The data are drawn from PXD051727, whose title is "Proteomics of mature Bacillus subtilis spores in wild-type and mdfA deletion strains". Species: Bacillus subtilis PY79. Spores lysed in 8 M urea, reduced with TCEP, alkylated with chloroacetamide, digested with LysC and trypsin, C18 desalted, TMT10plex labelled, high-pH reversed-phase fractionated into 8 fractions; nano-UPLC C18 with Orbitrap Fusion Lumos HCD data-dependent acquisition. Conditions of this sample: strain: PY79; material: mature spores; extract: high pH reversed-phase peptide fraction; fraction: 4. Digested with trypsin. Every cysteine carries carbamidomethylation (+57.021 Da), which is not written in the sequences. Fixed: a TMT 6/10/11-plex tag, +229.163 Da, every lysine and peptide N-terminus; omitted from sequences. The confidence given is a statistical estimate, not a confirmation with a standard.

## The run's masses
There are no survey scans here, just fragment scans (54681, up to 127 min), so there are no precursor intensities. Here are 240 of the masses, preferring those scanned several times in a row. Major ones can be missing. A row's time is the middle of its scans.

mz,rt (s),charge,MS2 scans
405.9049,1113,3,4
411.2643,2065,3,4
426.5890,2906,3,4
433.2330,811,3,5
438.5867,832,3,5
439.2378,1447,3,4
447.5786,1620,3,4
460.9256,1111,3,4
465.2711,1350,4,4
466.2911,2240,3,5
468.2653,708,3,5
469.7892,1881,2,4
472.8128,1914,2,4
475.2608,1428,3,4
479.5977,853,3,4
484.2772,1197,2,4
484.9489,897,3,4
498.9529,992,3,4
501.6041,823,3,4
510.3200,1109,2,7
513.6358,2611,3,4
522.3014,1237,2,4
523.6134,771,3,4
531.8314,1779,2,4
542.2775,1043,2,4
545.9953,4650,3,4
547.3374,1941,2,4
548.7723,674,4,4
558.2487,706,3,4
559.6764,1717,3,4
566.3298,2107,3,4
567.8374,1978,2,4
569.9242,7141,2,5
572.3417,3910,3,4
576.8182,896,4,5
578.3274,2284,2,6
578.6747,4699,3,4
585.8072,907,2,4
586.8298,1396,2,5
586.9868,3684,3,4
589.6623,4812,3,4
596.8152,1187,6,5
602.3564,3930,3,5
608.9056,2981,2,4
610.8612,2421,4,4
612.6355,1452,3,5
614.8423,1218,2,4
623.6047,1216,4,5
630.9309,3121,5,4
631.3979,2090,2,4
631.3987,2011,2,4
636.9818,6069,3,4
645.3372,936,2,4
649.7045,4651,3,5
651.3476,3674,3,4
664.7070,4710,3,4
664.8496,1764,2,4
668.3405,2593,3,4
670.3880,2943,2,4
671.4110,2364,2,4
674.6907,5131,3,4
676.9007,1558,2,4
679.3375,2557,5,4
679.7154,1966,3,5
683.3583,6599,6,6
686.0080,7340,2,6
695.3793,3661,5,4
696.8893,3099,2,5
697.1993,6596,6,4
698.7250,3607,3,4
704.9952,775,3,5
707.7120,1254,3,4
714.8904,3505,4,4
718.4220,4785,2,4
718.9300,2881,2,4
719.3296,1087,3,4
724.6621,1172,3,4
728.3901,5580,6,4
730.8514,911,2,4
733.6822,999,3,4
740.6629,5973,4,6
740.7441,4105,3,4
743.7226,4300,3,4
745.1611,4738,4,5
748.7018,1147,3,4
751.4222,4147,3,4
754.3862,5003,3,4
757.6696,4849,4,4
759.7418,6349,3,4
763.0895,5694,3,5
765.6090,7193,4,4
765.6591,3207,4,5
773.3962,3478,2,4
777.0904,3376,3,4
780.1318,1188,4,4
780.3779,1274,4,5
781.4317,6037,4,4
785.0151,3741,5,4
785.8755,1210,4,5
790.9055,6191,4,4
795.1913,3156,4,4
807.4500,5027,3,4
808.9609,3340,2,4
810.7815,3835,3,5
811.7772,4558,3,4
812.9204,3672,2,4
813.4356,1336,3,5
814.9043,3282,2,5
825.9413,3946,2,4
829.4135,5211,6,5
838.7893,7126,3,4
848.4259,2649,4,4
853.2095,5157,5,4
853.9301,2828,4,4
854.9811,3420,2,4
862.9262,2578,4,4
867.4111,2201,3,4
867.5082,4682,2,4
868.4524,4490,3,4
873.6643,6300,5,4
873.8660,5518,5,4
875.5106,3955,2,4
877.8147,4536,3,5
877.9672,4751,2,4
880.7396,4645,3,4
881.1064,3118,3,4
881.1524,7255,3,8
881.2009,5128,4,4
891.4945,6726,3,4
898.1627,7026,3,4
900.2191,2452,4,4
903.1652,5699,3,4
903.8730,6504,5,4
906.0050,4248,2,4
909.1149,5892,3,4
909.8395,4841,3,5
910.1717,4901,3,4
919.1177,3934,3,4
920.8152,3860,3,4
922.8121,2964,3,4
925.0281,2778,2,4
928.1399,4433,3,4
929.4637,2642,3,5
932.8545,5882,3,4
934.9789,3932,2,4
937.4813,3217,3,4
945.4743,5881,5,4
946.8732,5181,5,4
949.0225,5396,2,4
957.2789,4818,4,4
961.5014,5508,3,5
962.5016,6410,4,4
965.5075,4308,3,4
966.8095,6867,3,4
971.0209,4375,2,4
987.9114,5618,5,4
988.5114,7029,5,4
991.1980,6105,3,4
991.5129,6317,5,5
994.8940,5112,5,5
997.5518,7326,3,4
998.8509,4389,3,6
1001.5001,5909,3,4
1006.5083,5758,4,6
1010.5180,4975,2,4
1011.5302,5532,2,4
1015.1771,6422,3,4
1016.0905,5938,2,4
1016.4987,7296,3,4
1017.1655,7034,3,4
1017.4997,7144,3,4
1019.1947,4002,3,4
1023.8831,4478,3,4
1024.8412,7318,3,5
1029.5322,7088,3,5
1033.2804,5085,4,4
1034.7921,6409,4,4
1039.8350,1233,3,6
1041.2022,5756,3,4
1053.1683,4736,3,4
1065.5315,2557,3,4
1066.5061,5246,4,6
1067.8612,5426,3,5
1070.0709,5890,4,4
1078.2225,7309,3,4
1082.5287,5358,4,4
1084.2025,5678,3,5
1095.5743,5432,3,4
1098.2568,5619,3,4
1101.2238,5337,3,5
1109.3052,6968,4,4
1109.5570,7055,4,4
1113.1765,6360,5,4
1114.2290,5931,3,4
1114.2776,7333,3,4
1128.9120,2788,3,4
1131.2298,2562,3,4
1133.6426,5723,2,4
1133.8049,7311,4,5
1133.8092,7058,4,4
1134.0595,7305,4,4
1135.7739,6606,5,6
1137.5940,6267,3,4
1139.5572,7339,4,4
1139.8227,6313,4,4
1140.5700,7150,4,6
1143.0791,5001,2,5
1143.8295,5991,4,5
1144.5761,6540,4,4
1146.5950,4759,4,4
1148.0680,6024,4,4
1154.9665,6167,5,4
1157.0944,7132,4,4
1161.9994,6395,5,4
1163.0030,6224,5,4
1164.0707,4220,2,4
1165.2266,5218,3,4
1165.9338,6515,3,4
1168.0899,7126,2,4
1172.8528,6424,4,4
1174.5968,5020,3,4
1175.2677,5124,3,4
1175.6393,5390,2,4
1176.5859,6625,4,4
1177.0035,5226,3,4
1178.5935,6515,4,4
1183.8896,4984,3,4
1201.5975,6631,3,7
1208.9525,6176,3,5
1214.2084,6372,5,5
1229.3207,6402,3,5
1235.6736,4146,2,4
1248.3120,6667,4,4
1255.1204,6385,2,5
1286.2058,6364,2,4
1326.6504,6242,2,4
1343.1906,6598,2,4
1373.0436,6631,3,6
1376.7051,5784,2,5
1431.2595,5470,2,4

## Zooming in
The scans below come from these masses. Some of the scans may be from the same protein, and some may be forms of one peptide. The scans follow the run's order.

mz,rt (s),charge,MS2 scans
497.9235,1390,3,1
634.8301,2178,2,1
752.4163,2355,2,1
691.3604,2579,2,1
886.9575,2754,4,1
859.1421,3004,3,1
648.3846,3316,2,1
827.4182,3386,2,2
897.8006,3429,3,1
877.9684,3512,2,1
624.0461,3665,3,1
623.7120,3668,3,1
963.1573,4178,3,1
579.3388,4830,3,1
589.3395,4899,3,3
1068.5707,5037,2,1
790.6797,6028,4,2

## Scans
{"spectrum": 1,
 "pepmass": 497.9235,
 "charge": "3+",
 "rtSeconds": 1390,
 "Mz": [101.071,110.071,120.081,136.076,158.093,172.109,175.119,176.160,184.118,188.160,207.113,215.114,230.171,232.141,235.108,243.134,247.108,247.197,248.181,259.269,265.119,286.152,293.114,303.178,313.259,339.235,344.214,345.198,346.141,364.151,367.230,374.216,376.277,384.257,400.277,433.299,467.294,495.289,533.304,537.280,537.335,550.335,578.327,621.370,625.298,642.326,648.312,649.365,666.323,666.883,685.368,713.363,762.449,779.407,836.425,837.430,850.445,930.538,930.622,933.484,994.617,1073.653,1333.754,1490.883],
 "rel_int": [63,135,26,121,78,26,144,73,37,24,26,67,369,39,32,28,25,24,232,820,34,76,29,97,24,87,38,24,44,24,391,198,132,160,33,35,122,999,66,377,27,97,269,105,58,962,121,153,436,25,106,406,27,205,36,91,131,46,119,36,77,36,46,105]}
Hits:
#1 HQM(+15.99)ALEYAAGR | 0.99
From: Isochorismatase (dhbB, P45743)
Labelled peaks:
mz,ion
175.119,y_1
232.141,y_2
303.178,y_3
374.216,y_4
537.280,y_5
666.323,y_6
779.407,y_7
850.445,y_8
367.230,b_1
184.118,b_1^2
495.289,b_2
642.326,b_3
713.363,b_4
158.093,y_1-17
215.114,y_2-17
286.152,y_3-17
648.312,y_6-18
933.484,y_9-64
578.327,b_3-64
625.298,b_3-17
649.365,b_4-64
762.449,b_5-64
339.235,a_1
467.294,a_2
685.368,a_4
207.113,int YA-28
235.108,int YA
243.134,int LE
265.119,int EY-28
293.114,int EY
346.141,int EYA-18
364.151,int EYA
101.071,imm. Q
110.071,imm. H
136.076,imm. Y
230.171,whole tag

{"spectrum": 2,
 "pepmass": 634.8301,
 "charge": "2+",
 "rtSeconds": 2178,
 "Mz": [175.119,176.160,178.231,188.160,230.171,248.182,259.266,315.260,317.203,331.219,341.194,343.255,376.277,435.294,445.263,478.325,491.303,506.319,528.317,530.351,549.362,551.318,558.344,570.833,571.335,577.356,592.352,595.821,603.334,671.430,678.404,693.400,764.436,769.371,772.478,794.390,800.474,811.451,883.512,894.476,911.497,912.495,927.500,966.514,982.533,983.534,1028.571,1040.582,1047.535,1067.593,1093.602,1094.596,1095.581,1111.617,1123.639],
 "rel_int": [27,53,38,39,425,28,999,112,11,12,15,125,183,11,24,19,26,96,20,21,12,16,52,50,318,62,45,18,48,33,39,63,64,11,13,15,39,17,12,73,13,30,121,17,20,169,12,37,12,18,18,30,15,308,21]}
Hits:
#1 TNLLEM(+15.99)M(+15.99)R | 0.80
From: Isochorismatase (dhbB, P45743), if the peptide is right
Labelled peaks:
mz,ion
175.119,y_1
331.219,b_1
445.263,b_2
558.344,b_3
671.430,b_4
800.474,b_5
883.512,b_6-64
530.351,a_3
772.478,a_5
230.171,whole tag

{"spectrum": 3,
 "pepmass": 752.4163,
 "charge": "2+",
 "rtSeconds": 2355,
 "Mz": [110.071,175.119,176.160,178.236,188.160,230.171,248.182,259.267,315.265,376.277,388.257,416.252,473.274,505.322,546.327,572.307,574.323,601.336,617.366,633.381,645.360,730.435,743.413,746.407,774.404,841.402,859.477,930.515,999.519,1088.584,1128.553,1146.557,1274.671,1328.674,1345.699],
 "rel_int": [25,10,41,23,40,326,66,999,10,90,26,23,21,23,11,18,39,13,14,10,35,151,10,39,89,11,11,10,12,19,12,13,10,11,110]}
Hits:
#1 WGTAEPQEK | 0.99
From: Ribonuclease HIII (rnhC, P94541)
Labelled peaks:
mz,ion
376.277,y_1
505.322,y_2
633.381,y_3
730.435,y_4
859.477,y_5
930.515,y_6
1088.584,y_8
416.252,b_1
473.274,b_2
574.323,b_3
645.360,b_4
774.404,b_5
999.519,b_7
1128.553,b_8
388.257,a_1
546.327,a_3
617.366,a_4
746.407,a_5
743.413,prec-18^2
230.171,whole tag

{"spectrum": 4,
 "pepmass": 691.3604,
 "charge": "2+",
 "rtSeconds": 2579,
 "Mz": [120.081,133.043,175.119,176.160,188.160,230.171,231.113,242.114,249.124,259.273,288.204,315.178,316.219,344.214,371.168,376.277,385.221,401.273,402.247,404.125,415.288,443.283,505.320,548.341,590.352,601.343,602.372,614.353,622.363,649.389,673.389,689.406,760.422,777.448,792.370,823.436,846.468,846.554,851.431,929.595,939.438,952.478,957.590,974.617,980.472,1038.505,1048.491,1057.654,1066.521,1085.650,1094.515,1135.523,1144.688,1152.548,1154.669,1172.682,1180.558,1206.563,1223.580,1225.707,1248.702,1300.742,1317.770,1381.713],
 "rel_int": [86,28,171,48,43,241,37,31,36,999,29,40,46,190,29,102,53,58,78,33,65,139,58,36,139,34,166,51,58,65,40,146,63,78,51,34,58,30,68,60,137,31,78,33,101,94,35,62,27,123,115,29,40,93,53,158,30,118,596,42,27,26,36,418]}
Hits:
#1 NVFTCENIR | 0.99
From: Isochorismatase (dhbB, P45743)
Labelled peaks:
mz,ion
175.119,y_1
288.204,y_2
402.247,y_3
792.370,y_6
939.438,y_7
1038.505,y_8
344.214,b_1
443.283,b_2
590.352,b_3
851.431,b_5
980.472,b_6
1094.515,b_7
385.221,y_3-17
673.389,b_4-18
316.219,a_1
415.288,a_2
823.436,a_5
952.478,a_6
1066.521,a_7
1381.713,prec
404.125,int CEN
120.081,imm. F
133.043,imm. C(cam)
230.171,whole tag

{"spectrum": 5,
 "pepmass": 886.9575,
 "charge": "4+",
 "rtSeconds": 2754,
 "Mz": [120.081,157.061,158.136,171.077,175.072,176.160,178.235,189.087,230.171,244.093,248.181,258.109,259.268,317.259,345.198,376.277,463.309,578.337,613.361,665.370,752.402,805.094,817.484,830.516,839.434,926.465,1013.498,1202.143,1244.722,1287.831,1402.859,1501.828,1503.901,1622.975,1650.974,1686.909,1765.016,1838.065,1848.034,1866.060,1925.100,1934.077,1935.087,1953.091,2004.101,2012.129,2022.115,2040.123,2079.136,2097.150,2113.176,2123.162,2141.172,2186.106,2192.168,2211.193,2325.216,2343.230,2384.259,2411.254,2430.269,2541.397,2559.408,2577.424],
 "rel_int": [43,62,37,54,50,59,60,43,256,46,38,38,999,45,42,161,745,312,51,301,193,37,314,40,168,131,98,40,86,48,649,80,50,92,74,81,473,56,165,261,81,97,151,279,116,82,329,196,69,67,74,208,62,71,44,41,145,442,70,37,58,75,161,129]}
Hits: no peptide assigned

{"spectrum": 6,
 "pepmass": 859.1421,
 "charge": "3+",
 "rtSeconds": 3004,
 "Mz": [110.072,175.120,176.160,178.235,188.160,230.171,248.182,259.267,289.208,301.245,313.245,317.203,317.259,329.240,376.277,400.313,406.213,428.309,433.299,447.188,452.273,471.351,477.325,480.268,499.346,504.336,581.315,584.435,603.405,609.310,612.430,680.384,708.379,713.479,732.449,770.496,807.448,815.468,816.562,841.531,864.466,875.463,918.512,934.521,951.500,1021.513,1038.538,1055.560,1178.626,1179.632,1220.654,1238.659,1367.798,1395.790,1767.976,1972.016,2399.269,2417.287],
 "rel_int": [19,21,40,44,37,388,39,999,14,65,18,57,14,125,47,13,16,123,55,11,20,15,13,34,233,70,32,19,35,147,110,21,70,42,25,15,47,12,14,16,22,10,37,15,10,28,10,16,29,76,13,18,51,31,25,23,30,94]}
Hits:
#1 SYEVVGSSKPYGEEVAGK isolated at M+2 | 0.99
From: Sensor histidine kinase WalK (walK, Q45614)
Labelled peaks:
mz,ion
376.277,y_1
433.299,y_2
504.336,y_3
603.405,y_4
732.449,y_5
918.512,y_7
1178.626,y_9
317.203,b_1
480.268,b_2
609.310,b_3
708.379,b_4
807.448,b_5
864.466,b_6
951.500,b_7
1038.538,b_8
1395.790,b_9
289.208,a_1
452.273,a_2
581.315,a_3
680.384,a_4
1367.798,a_9
447.188,int PYGE
230.171,whole tag
1179.632,y_9 13C

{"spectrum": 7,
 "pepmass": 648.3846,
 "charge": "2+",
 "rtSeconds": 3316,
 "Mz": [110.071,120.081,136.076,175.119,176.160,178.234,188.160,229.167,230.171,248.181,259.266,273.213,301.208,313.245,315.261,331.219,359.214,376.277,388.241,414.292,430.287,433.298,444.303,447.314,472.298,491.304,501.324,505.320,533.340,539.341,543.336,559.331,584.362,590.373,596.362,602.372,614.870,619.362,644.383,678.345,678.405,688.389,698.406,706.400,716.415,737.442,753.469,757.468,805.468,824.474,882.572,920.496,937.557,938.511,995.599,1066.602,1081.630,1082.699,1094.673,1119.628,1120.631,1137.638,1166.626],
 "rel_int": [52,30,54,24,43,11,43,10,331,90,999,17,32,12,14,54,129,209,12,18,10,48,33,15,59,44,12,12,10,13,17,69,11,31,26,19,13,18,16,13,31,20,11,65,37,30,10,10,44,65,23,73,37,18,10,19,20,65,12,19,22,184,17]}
Hits:
#1 EISFVDK | 0.99
From: Sensor histidine kinase WalK (walK, Q45614)
Labelled peaks:
mz,ion
376.277,y_1
491.304,y_2
590.373,y_3
737.442,y_4
824.474,y_5
937.557,y_6
359.214,b_1
472.298,b_2
559.331,b_3
706.400,b_4
805.468,b_5
920.496,b_6
688.389,b_4-18
331.219,a_1
444.303,a_2
678.405,a_4
120.081,imm. F
230.171,whole tag

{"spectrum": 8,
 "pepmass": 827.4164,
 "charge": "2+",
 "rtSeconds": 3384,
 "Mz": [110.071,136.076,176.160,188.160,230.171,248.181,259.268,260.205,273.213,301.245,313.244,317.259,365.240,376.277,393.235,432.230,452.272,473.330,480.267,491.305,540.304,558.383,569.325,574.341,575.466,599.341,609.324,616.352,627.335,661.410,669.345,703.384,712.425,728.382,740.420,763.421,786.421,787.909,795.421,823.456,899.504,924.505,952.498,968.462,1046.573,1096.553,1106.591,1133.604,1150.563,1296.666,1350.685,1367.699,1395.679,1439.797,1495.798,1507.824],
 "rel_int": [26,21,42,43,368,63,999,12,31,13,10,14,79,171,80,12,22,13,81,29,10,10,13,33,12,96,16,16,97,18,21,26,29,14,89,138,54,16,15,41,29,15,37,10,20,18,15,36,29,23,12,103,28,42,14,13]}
Hits:
#1 YSFLM(+15.99)EM(+15.99)DK | 0.99
From: Ribonuclease HIII (rnhC, P94541)
Labelled peaks:
mz,ion
376.277,y_1
491.305,y_2
393.235,b_1
480.267,b_2
627.335,b_3
740.420,b_4
574.341,y_3-64
703.384,y_4-64
609.324,b_3-18
823.456,b_5-64
952.498,b_6-64
365.240,a_1
452.272,a_2
599.341,a_3
712.425,a_4
795.421,prec-64^2
136.076,imm. Y
230.171,whole tag

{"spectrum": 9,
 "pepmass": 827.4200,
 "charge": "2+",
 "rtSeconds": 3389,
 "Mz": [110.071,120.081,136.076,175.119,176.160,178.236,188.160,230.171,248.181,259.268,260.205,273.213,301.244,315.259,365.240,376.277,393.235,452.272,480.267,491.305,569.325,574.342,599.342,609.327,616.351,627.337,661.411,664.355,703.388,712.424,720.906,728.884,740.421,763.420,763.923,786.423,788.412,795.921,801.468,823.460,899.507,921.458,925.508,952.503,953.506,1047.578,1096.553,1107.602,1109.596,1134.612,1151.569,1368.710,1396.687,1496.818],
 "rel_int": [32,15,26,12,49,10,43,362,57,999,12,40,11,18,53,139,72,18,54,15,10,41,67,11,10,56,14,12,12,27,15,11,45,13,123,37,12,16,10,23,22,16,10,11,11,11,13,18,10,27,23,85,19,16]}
The same precursor as scan 8 and at about the same time. Shared peaks include that scan's b_1, b_2, b_3, b_4, y_1 and y_2.
Hits:
#1 YSFLM(+15.99)EM(+15.99)DK | 0.99
From: Ribonuclease HIII (rnhC, P94541)
Labelled peaks:
mz,ion
376.277,y_1
491.305,y_2
393.235,b_1
480.267,b_2
627.337,b_3
740.421,b_4
574.342,y_3-64
703.388,y_4-64
609.327,b_3-18
823.460,b_5-64
952.503,b_6-64
365.240,a_1
452.272,a_2
599.342,a_3
712.424,a_4
120.081,imm. F
136.076,imm. Y
230.171,whole tag
953.506,b_6-64 13C

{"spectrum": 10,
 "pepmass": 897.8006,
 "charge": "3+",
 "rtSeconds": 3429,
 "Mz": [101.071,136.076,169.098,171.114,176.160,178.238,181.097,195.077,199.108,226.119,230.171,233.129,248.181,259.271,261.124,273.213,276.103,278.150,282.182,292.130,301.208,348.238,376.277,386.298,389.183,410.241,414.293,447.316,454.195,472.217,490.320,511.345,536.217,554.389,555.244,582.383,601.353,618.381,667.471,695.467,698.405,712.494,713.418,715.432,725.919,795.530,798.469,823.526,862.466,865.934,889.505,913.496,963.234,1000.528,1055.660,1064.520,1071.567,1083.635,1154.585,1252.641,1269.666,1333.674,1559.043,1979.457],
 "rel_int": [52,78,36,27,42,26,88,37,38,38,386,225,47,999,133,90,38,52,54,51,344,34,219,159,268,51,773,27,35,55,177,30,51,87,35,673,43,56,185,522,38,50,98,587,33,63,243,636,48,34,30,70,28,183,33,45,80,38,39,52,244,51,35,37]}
Hits:
#1 AIPAIQPYQM(+15.99)PTASDM(+15.99)PQNK | 0.99
From: Isochorismatase (dhbB, P45743)
Labelled peaks:
mz,ion
376.277,y_1
490.320,y_2
618.381,y_3
715.432,y_4
862.466,y_5
1064.520,y_7
1333.674,y_10
301.208,b_1
414.293,b_2
511.345,b_3
582.383,b_4
695.467,b_5
823.526,b_6
1083.635,b_8
601.353,y_3-17
698.405,y_4-17
798.469,y_5-64
913.496,y_6-64
1000.528,y_7-64
1071.567,y_8-64
1269.666,y_10-64
273.213,a_1
386.298,a_2
554.389,a_4
667.471,a_5
795.530,a_6
169.098,int PA
171.114,int PT-28
181.097,int PT-18
199.108,int PT
226.119,int QP
233.129,int PY-28
261.124,int PY
276.103,int QM(+15.99)
282.182,int IPA
292.130,int YQ
389.183,int QPY
410.241,int PAIQ
536.217,int PYQM(+15.99)
101.071,imm. Q
136.076,imm. Y
230.171,whole tag

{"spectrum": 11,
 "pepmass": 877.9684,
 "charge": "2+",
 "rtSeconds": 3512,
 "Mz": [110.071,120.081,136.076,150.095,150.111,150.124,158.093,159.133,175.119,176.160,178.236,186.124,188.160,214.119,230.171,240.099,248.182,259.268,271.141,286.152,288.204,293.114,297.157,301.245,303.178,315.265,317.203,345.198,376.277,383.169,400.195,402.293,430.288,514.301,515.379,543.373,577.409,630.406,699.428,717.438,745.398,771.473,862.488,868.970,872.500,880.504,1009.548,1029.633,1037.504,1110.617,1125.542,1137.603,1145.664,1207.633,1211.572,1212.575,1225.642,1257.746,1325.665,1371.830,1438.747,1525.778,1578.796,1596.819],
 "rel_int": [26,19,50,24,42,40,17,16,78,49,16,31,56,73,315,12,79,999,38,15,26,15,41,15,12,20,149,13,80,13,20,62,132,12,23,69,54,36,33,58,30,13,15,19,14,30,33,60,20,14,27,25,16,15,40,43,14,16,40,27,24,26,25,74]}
Hits:
#1 SLISSYEQSLNQR isolated at M+1 | 0.99
From: Sensor histidine kinase WalK (walK, Q45614)
Labelled peaks:
mz,ion
175.119,y_1
303.178,y_2
745.398,y_6
1037.504,y_8
1211.572,y_10
317.203,b_1
430.288,b_2
543.373,b_3
630.406,b_4
717.438,b_5
880.504,b_6
1009.548,b_7
1137.603,b_8
158.093,y_1-17
286.152,y_2-17
400.195,y_3-17
699.428,b_5-18
862.488,b_6-18
402.293,a_2
515.379,a_3
136.076,imm. Y
230.171,whole tag
1212.575,y_10 13C

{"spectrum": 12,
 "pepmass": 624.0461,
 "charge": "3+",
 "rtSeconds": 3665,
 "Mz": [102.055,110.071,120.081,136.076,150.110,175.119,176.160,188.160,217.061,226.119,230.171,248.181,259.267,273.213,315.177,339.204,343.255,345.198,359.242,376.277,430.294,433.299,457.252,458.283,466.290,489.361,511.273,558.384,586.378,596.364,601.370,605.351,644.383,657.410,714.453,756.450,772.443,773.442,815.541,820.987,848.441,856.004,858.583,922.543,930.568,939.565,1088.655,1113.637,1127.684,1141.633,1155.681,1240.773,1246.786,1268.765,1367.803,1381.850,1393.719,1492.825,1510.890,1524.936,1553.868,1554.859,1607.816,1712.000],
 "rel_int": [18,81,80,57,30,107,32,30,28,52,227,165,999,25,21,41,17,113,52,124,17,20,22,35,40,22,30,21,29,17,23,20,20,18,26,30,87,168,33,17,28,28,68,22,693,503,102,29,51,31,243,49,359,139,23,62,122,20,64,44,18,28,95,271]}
Hits:
#1 DLKDPQIIEIAR isolated at M+1 | 0.99
From: Ribonuclease HIII (rnhC, P94541)
Labelled peaks:
mz,ion
175.119,y_1
359.242,y_3
601.370,y_5
714.453,y_6
939.565,y_8
1524.936,y_11
345.198,b_1
458.283,b_2
815.541,b_3
930.568,b_4
1155.681,b_6
1268.765,b_7
1381.850,b_8
1510.890,b_9
922.543,y_8-17
1127.684,a_6
1240.773,a_7
339.204,int PQI
586.378,int LKD
102.055,imm. E
230.171,whole tag

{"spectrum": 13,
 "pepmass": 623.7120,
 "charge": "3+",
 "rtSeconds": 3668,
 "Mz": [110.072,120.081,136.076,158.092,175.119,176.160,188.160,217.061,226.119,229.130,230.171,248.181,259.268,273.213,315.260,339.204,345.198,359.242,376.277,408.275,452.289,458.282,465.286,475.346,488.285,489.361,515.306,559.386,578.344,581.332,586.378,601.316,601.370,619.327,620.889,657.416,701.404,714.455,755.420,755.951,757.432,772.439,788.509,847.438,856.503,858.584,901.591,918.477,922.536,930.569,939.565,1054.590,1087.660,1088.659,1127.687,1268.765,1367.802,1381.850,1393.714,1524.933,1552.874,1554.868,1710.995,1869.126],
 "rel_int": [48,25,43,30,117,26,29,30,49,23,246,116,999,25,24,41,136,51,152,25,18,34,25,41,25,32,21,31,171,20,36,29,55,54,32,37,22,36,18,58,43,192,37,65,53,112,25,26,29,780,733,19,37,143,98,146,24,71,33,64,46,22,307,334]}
Hits:
#1 DLKDPQIIEIAR | 0.99
From: Ribonuclease HIII (rnhC, P94541)
Labelled peaks:
mz,ion
175.119,y_1
359.242,y_3
488.285,y_4
601.370,y_5
714.455,y_6
939.565,y_8
1054.590,y_9
1524.933,y_11
345.198,b_1
458.282,b_2
408.275,b_3^2
930.569,b_4
578.344,b_6^2
1268.765,b_7
1381.850,b_8
755.951,b_9^2
158.092,y_1-17
229.130,y_2-17
922.536,y_8-17
1869.126,prec
226.119,int PQ
339.204,int PQI
452.289,int PQII
581.332,int PQIIE
586.378,int LKD
230.171,whole tag

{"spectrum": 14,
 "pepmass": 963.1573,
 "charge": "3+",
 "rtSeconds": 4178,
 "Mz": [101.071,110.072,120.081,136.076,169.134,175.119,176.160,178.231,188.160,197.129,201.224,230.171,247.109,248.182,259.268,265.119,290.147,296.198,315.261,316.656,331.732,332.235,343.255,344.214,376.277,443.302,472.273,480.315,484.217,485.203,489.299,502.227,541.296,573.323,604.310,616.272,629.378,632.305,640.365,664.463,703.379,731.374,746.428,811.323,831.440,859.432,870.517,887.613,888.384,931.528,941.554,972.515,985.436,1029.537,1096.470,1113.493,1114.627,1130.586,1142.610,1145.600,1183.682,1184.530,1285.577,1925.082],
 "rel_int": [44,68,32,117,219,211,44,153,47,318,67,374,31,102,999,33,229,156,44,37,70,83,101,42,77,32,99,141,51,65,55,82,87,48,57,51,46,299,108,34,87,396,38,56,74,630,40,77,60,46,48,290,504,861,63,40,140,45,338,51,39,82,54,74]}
Hits:
#1 NQCVQLGIPVVYTAQPGSQNPDDR isolated at M+2 | 0.99
From: Isochorismatase (dhbB, P45743)
Labelled peaks:
mz,ion
175.119,y_1
290.147,y_2
502.227,y_4
616.272,y_5
888.384,y_8
985.436,y_9
1113.493,y_10
1184.530,y_11
1285.577,y_12
344.214,b_1
472.273,b_2
632.305,b_3
731.374,b_4
859.432,b_5
972.515,b_6
1029.537,b_7
484.217,y_4-18
485.203,y_4-17
1096.470,y_10-17
604.310,a_3
703.379,a_4
831.440,a_5
169.134,int PV-28
197.129,int PV
247.109,int YT-18
265.119,int YT
296.198,int PVV
101.071,imm. Q
136.076,imm. Y
230.171,whole tag

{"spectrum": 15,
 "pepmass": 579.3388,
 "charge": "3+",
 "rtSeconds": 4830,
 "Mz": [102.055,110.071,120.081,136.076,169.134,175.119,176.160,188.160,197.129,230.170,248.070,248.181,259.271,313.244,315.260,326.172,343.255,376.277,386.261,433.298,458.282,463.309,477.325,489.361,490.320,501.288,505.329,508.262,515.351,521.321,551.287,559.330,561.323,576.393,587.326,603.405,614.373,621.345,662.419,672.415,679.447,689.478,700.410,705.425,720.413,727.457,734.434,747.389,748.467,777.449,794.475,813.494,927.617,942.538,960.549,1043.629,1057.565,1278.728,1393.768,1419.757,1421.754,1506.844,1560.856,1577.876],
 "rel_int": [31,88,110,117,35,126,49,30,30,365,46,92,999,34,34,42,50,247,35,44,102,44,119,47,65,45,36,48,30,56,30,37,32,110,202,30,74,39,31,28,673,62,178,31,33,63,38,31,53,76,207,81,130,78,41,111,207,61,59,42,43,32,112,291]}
Hits:
#1 LDELLEN(+0.98)FKR | 0.99
From: Acireductone dioxygenase (mtnD, O31669)
Labelled peaks:
mz,ion
175.119,y_1
679.447,y_3
794.475,y_4
1278.728,y_8
1393.768,y_9
343.255,b_1
458.282,b_2
587.326,b_3
700.410,b_4
813.494,b_5
942.538,b_6
1057.565,b_7
515.351,y_2-17
662.419,y_3-17
777.449,y_4-17
315.260,a_1
559.330,a_3
672.415,a_4
102.055,imm. E
120.081,imm. F
230.170,whole tag

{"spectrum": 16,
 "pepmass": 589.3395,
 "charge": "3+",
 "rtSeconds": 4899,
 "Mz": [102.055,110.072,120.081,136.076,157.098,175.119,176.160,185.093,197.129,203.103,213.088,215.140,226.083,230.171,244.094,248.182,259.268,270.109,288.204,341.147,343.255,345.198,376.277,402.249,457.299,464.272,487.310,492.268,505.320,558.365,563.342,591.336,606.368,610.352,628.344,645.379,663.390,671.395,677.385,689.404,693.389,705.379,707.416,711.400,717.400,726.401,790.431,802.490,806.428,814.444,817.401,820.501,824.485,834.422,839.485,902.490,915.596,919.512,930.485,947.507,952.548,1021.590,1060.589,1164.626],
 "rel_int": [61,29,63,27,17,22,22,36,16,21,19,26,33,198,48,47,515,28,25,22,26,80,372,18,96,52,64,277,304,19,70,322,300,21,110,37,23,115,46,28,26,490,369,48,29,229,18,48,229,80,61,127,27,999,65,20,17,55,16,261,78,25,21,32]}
Hits:
#1 LNPGDLISVPENIR | 0.90
From: Acireductone dioxygenase (mtnD, O31669)
Labelled peaks:
mz,ion
175.119,y_1
288.204,y_2
402.249,y_3
628.344,y_5
814.444,y_7
464.272,y_8^2
343.255,b_1
457.299,b_2
726.401,b_5
839.485,b_6
1021.590,b_8-18
102.055,imm. E
230.171,whole tag

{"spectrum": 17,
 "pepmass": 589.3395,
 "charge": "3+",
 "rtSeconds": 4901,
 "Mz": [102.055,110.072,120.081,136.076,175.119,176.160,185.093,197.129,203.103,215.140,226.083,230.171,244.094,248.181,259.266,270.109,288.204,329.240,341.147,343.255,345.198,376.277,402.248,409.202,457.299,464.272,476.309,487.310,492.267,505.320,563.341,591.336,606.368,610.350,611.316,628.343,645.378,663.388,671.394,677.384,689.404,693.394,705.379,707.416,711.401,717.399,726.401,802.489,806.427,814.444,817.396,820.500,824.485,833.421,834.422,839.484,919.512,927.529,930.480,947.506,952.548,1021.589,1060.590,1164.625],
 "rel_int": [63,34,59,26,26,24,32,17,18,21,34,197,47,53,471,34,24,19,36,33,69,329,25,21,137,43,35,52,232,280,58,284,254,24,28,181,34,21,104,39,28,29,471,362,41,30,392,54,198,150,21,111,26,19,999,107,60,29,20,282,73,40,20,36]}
The same precursor as scan 16 and at about the same time. Recurring here: that scan's b_5, b_6, y_1, y_2, y_3, y_5, y_7 and y_8^2.
Hits:
#1 LNPGDLISVPENIR | 0.99
From: Acireductone dioxygenase (mtnD, O31669)
Labelled peaks:
mz,ion
175.119,y_1
288.204,y_2
402.248,y_3
628.343,y_5
814.444,y_7
927.529,y_8
464.272,y_8^2
343.255,b_1
457.299,b_2
726.401,b_5
839.484,b_6
611.316,y_5-17
1021.589,b_8-18
102.055,imm. E
230.171,whole tag

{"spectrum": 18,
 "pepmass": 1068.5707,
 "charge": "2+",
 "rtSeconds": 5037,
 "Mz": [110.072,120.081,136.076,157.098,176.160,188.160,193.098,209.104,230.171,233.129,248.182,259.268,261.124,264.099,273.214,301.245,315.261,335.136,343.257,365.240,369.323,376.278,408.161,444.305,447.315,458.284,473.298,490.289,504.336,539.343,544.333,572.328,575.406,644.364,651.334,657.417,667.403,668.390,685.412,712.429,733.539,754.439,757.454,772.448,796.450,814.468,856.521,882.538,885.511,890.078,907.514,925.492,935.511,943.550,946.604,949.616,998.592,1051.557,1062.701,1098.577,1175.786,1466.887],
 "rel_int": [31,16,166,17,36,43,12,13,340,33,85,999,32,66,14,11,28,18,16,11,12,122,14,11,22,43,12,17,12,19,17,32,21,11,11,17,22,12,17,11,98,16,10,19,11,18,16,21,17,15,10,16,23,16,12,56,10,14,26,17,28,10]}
Hits:
#1 IDNLSYYIEQEYK | 0.99
From: Sensor histidine kinase WalK (walK, Q45614)
Labelled peaks:
mz,ion
376.278,y_1
539.343,y_2
668.390,y_3
796.450,y_4
925.492,y_5
343.257,b_1
458.284,b_2
572.328,b_3
685.412,b_4
772.448,b_5
935.511,b_6
1098.577,b_7
667.403,b_4-18
754.439,b_5-18
315.261,a_1
544.333,a_3
657.417,a_4
907.514,a_6
136.076,imm. Y
230.171,whole tag

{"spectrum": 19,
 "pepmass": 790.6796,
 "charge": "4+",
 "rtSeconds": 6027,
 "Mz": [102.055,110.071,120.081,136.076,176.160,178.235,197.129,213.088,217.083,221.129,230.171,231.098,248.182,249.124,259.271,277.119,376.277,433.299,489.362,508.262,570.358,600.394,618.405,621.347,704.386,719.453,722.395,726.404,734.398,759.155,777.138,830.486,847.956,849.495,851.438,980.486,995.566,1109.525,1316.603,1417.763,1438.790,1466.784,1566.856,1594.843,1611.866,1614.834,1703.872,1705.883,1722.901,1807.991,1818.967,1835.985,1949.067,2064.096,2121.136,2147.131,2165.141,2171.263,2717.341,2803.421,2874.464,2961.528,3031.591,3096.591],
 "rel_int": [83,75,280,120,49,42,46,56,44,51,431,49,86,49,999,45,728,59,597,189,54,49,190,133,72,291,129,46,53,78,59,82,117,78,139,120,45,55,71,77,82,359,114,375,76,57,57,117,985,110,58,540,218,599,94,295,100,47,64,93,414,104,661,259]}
Hits:
#1 YDLTEEEKQQILDTFETEIK | 0.99
From: Acireductone dioxygenase (mtnD, O31669)
Labelled peaks:
mz,ion
376.277,y_1
489.362,y_2
618.405,y_3
719.453,y_4
995.566,y_6
508.262,b_2
621.347,b_3
722.395,b_4
851.438,b_5
980.486,b_6
1109.525,b_7
1466.784,b_8
1594.843,b_9
1722.901,b_10
1835.985,b_11
1949.067,b_12
2064.096,b_13
2165.141,b_14
600.394,y_3-18
830.486,y_5-18
704.386,b_4-18
1705.883,b_10-17
1818.967,b_11-17
2147.131,b_14-18
1438.790,a_8
1566.856,a_9
1807.991,a_11
213.088,int TE-18
217.083,int DT
221.129,int TF-28
231.098,int TE
249.124,int TF
277.119,int FE
102.055,imm. E
120.081,imm. F
136.076,imm. Y
230.171,whole tag

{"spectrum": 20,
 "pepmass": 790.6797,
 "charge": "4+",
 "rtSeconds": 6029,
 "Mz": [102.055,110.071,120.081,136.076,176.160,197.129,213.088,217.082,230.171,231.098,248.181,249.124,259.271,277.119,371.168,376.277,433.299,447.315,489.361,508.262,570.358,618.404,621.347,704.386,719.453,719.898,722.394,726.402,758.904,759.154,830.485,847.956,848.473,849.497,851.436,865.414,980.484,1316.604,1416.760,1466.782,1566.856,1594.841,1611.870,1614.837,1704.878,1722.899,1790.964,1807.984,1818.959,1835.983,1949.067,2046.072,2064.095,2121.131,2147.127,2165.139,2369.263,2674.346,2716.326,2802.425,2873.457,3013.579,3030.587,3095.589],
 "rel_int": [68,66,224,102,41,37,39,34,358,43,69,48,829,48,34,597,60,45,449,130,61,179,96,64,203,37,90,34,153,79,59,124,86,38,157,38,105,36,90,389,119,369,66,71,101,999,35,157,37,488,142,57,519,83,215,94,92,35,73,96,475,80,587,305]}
The same precursor as scan 19 and at about the same time. Shared peaks include scan 19's b_11, b_12, b_13, b_14, y_1, y_2, y_3 and y_4.
Hits:
#1 YDLTEEEKQQILDTFETEIK | 0.99
From: Acireductone dioxygenase (mtnD, O31669)
Labelled peaks:
mz,ion
376.277,y_1
489.361,y_2
618.404,y_3
719.453,y_4
508.262,b_2
621.347,b_3
722.394,b_4
851.436,b_5
980.484,b_6
1466.782,b_8
1594.841,b_9
1722.899,b_10
1835.983,b_11
1949.067,b_12
2064.095,b_13
2165.139,b_14
830.485,y_5-18
704.386,b_4-18
1704.878,b_10-18
1818.959,b_11-17
2046.072,b_13-18
2147.127,b_14-18
1566.856,a_9
1807.984,a_11
213.088,int TE-18
217.082,int DT
231.098,int TE
249.124,int TF
277.119,int FE
102.055,imm. E
120.081,imm. F
136.076,imm. Y
230.171,whole tag

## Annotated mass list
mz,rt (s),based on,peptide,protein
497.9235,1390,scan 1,HQM(+15.99)ALEYAAGR,dhbB
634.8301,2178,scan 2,TNLLEM(+15.99)M(+15.99)R (uncertain),"dhbB, if the peptide is right"
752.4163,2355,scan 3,WGTAEPQEK,rnhC
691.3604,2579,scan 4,NVFTCENIR,dhbB
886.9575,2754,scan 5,not assigned,-
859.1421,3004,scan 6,SYEVVGSSKPYGEEVAGK isolated at M+2,walK
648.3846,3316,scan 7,EISFVDK,walK
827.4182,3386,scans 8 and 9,YSFLM(+15.99)EM(+15.99)DK,rnhC
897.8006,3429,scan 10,AIPAIQPYQM(+15.99)PTASDM(+15.99)PQNK,dhbB
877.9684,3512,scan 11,SLISSYEQSLNQR isolated at M+1,walK
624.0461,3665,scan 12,DLKDPQIIEIAR isolated at M+1,rnhC
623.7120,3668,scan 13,DLKDPQIIEIAR,rnhC
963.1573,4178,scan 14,NQCVQLGIPVVYTAQPGSQNPDDR isolated at M+2,dhbB
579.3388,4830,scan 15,LDELLEN(+0.98)FKR,mtnD
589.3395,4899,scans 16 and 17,LNPGDLISVPENIR,mtnD
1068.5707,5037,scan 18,IDNLSYYIEQEYK,walK
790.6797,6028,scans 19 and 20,YDLTEEEKQQILDTFETEIK,mtnD

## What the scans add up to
- Scans 1, 4, 10 and 14: 4 peptides of Isochorismatase (dhbB, P45743). These scans cover residues 2-21, 65-88, 186-196 and 228-236 of its 312 residues. Scan 2 may belong here too.
- Scans 3, 8, 9, 12 and 13: 3 peptides of Ribonuclease HIII (rnhC, P94541). These scans cover residues 65-73, 136-147 and 249-257 of its 313 residues.
- Scans 6, 7, 11 and 18: 4 peptides of Sensor histidine kinase WalK (walK, Q45614). These scans cover residues 40-65 and 92-116 of its 611 residues.
- Scans 15, 16, 17, 19 and 20: 3 peptides of Acireductone dioxygenase (mtnD, O31669). These scans cover residues 47-66, 89-98 and 131-144 of its 178 residues.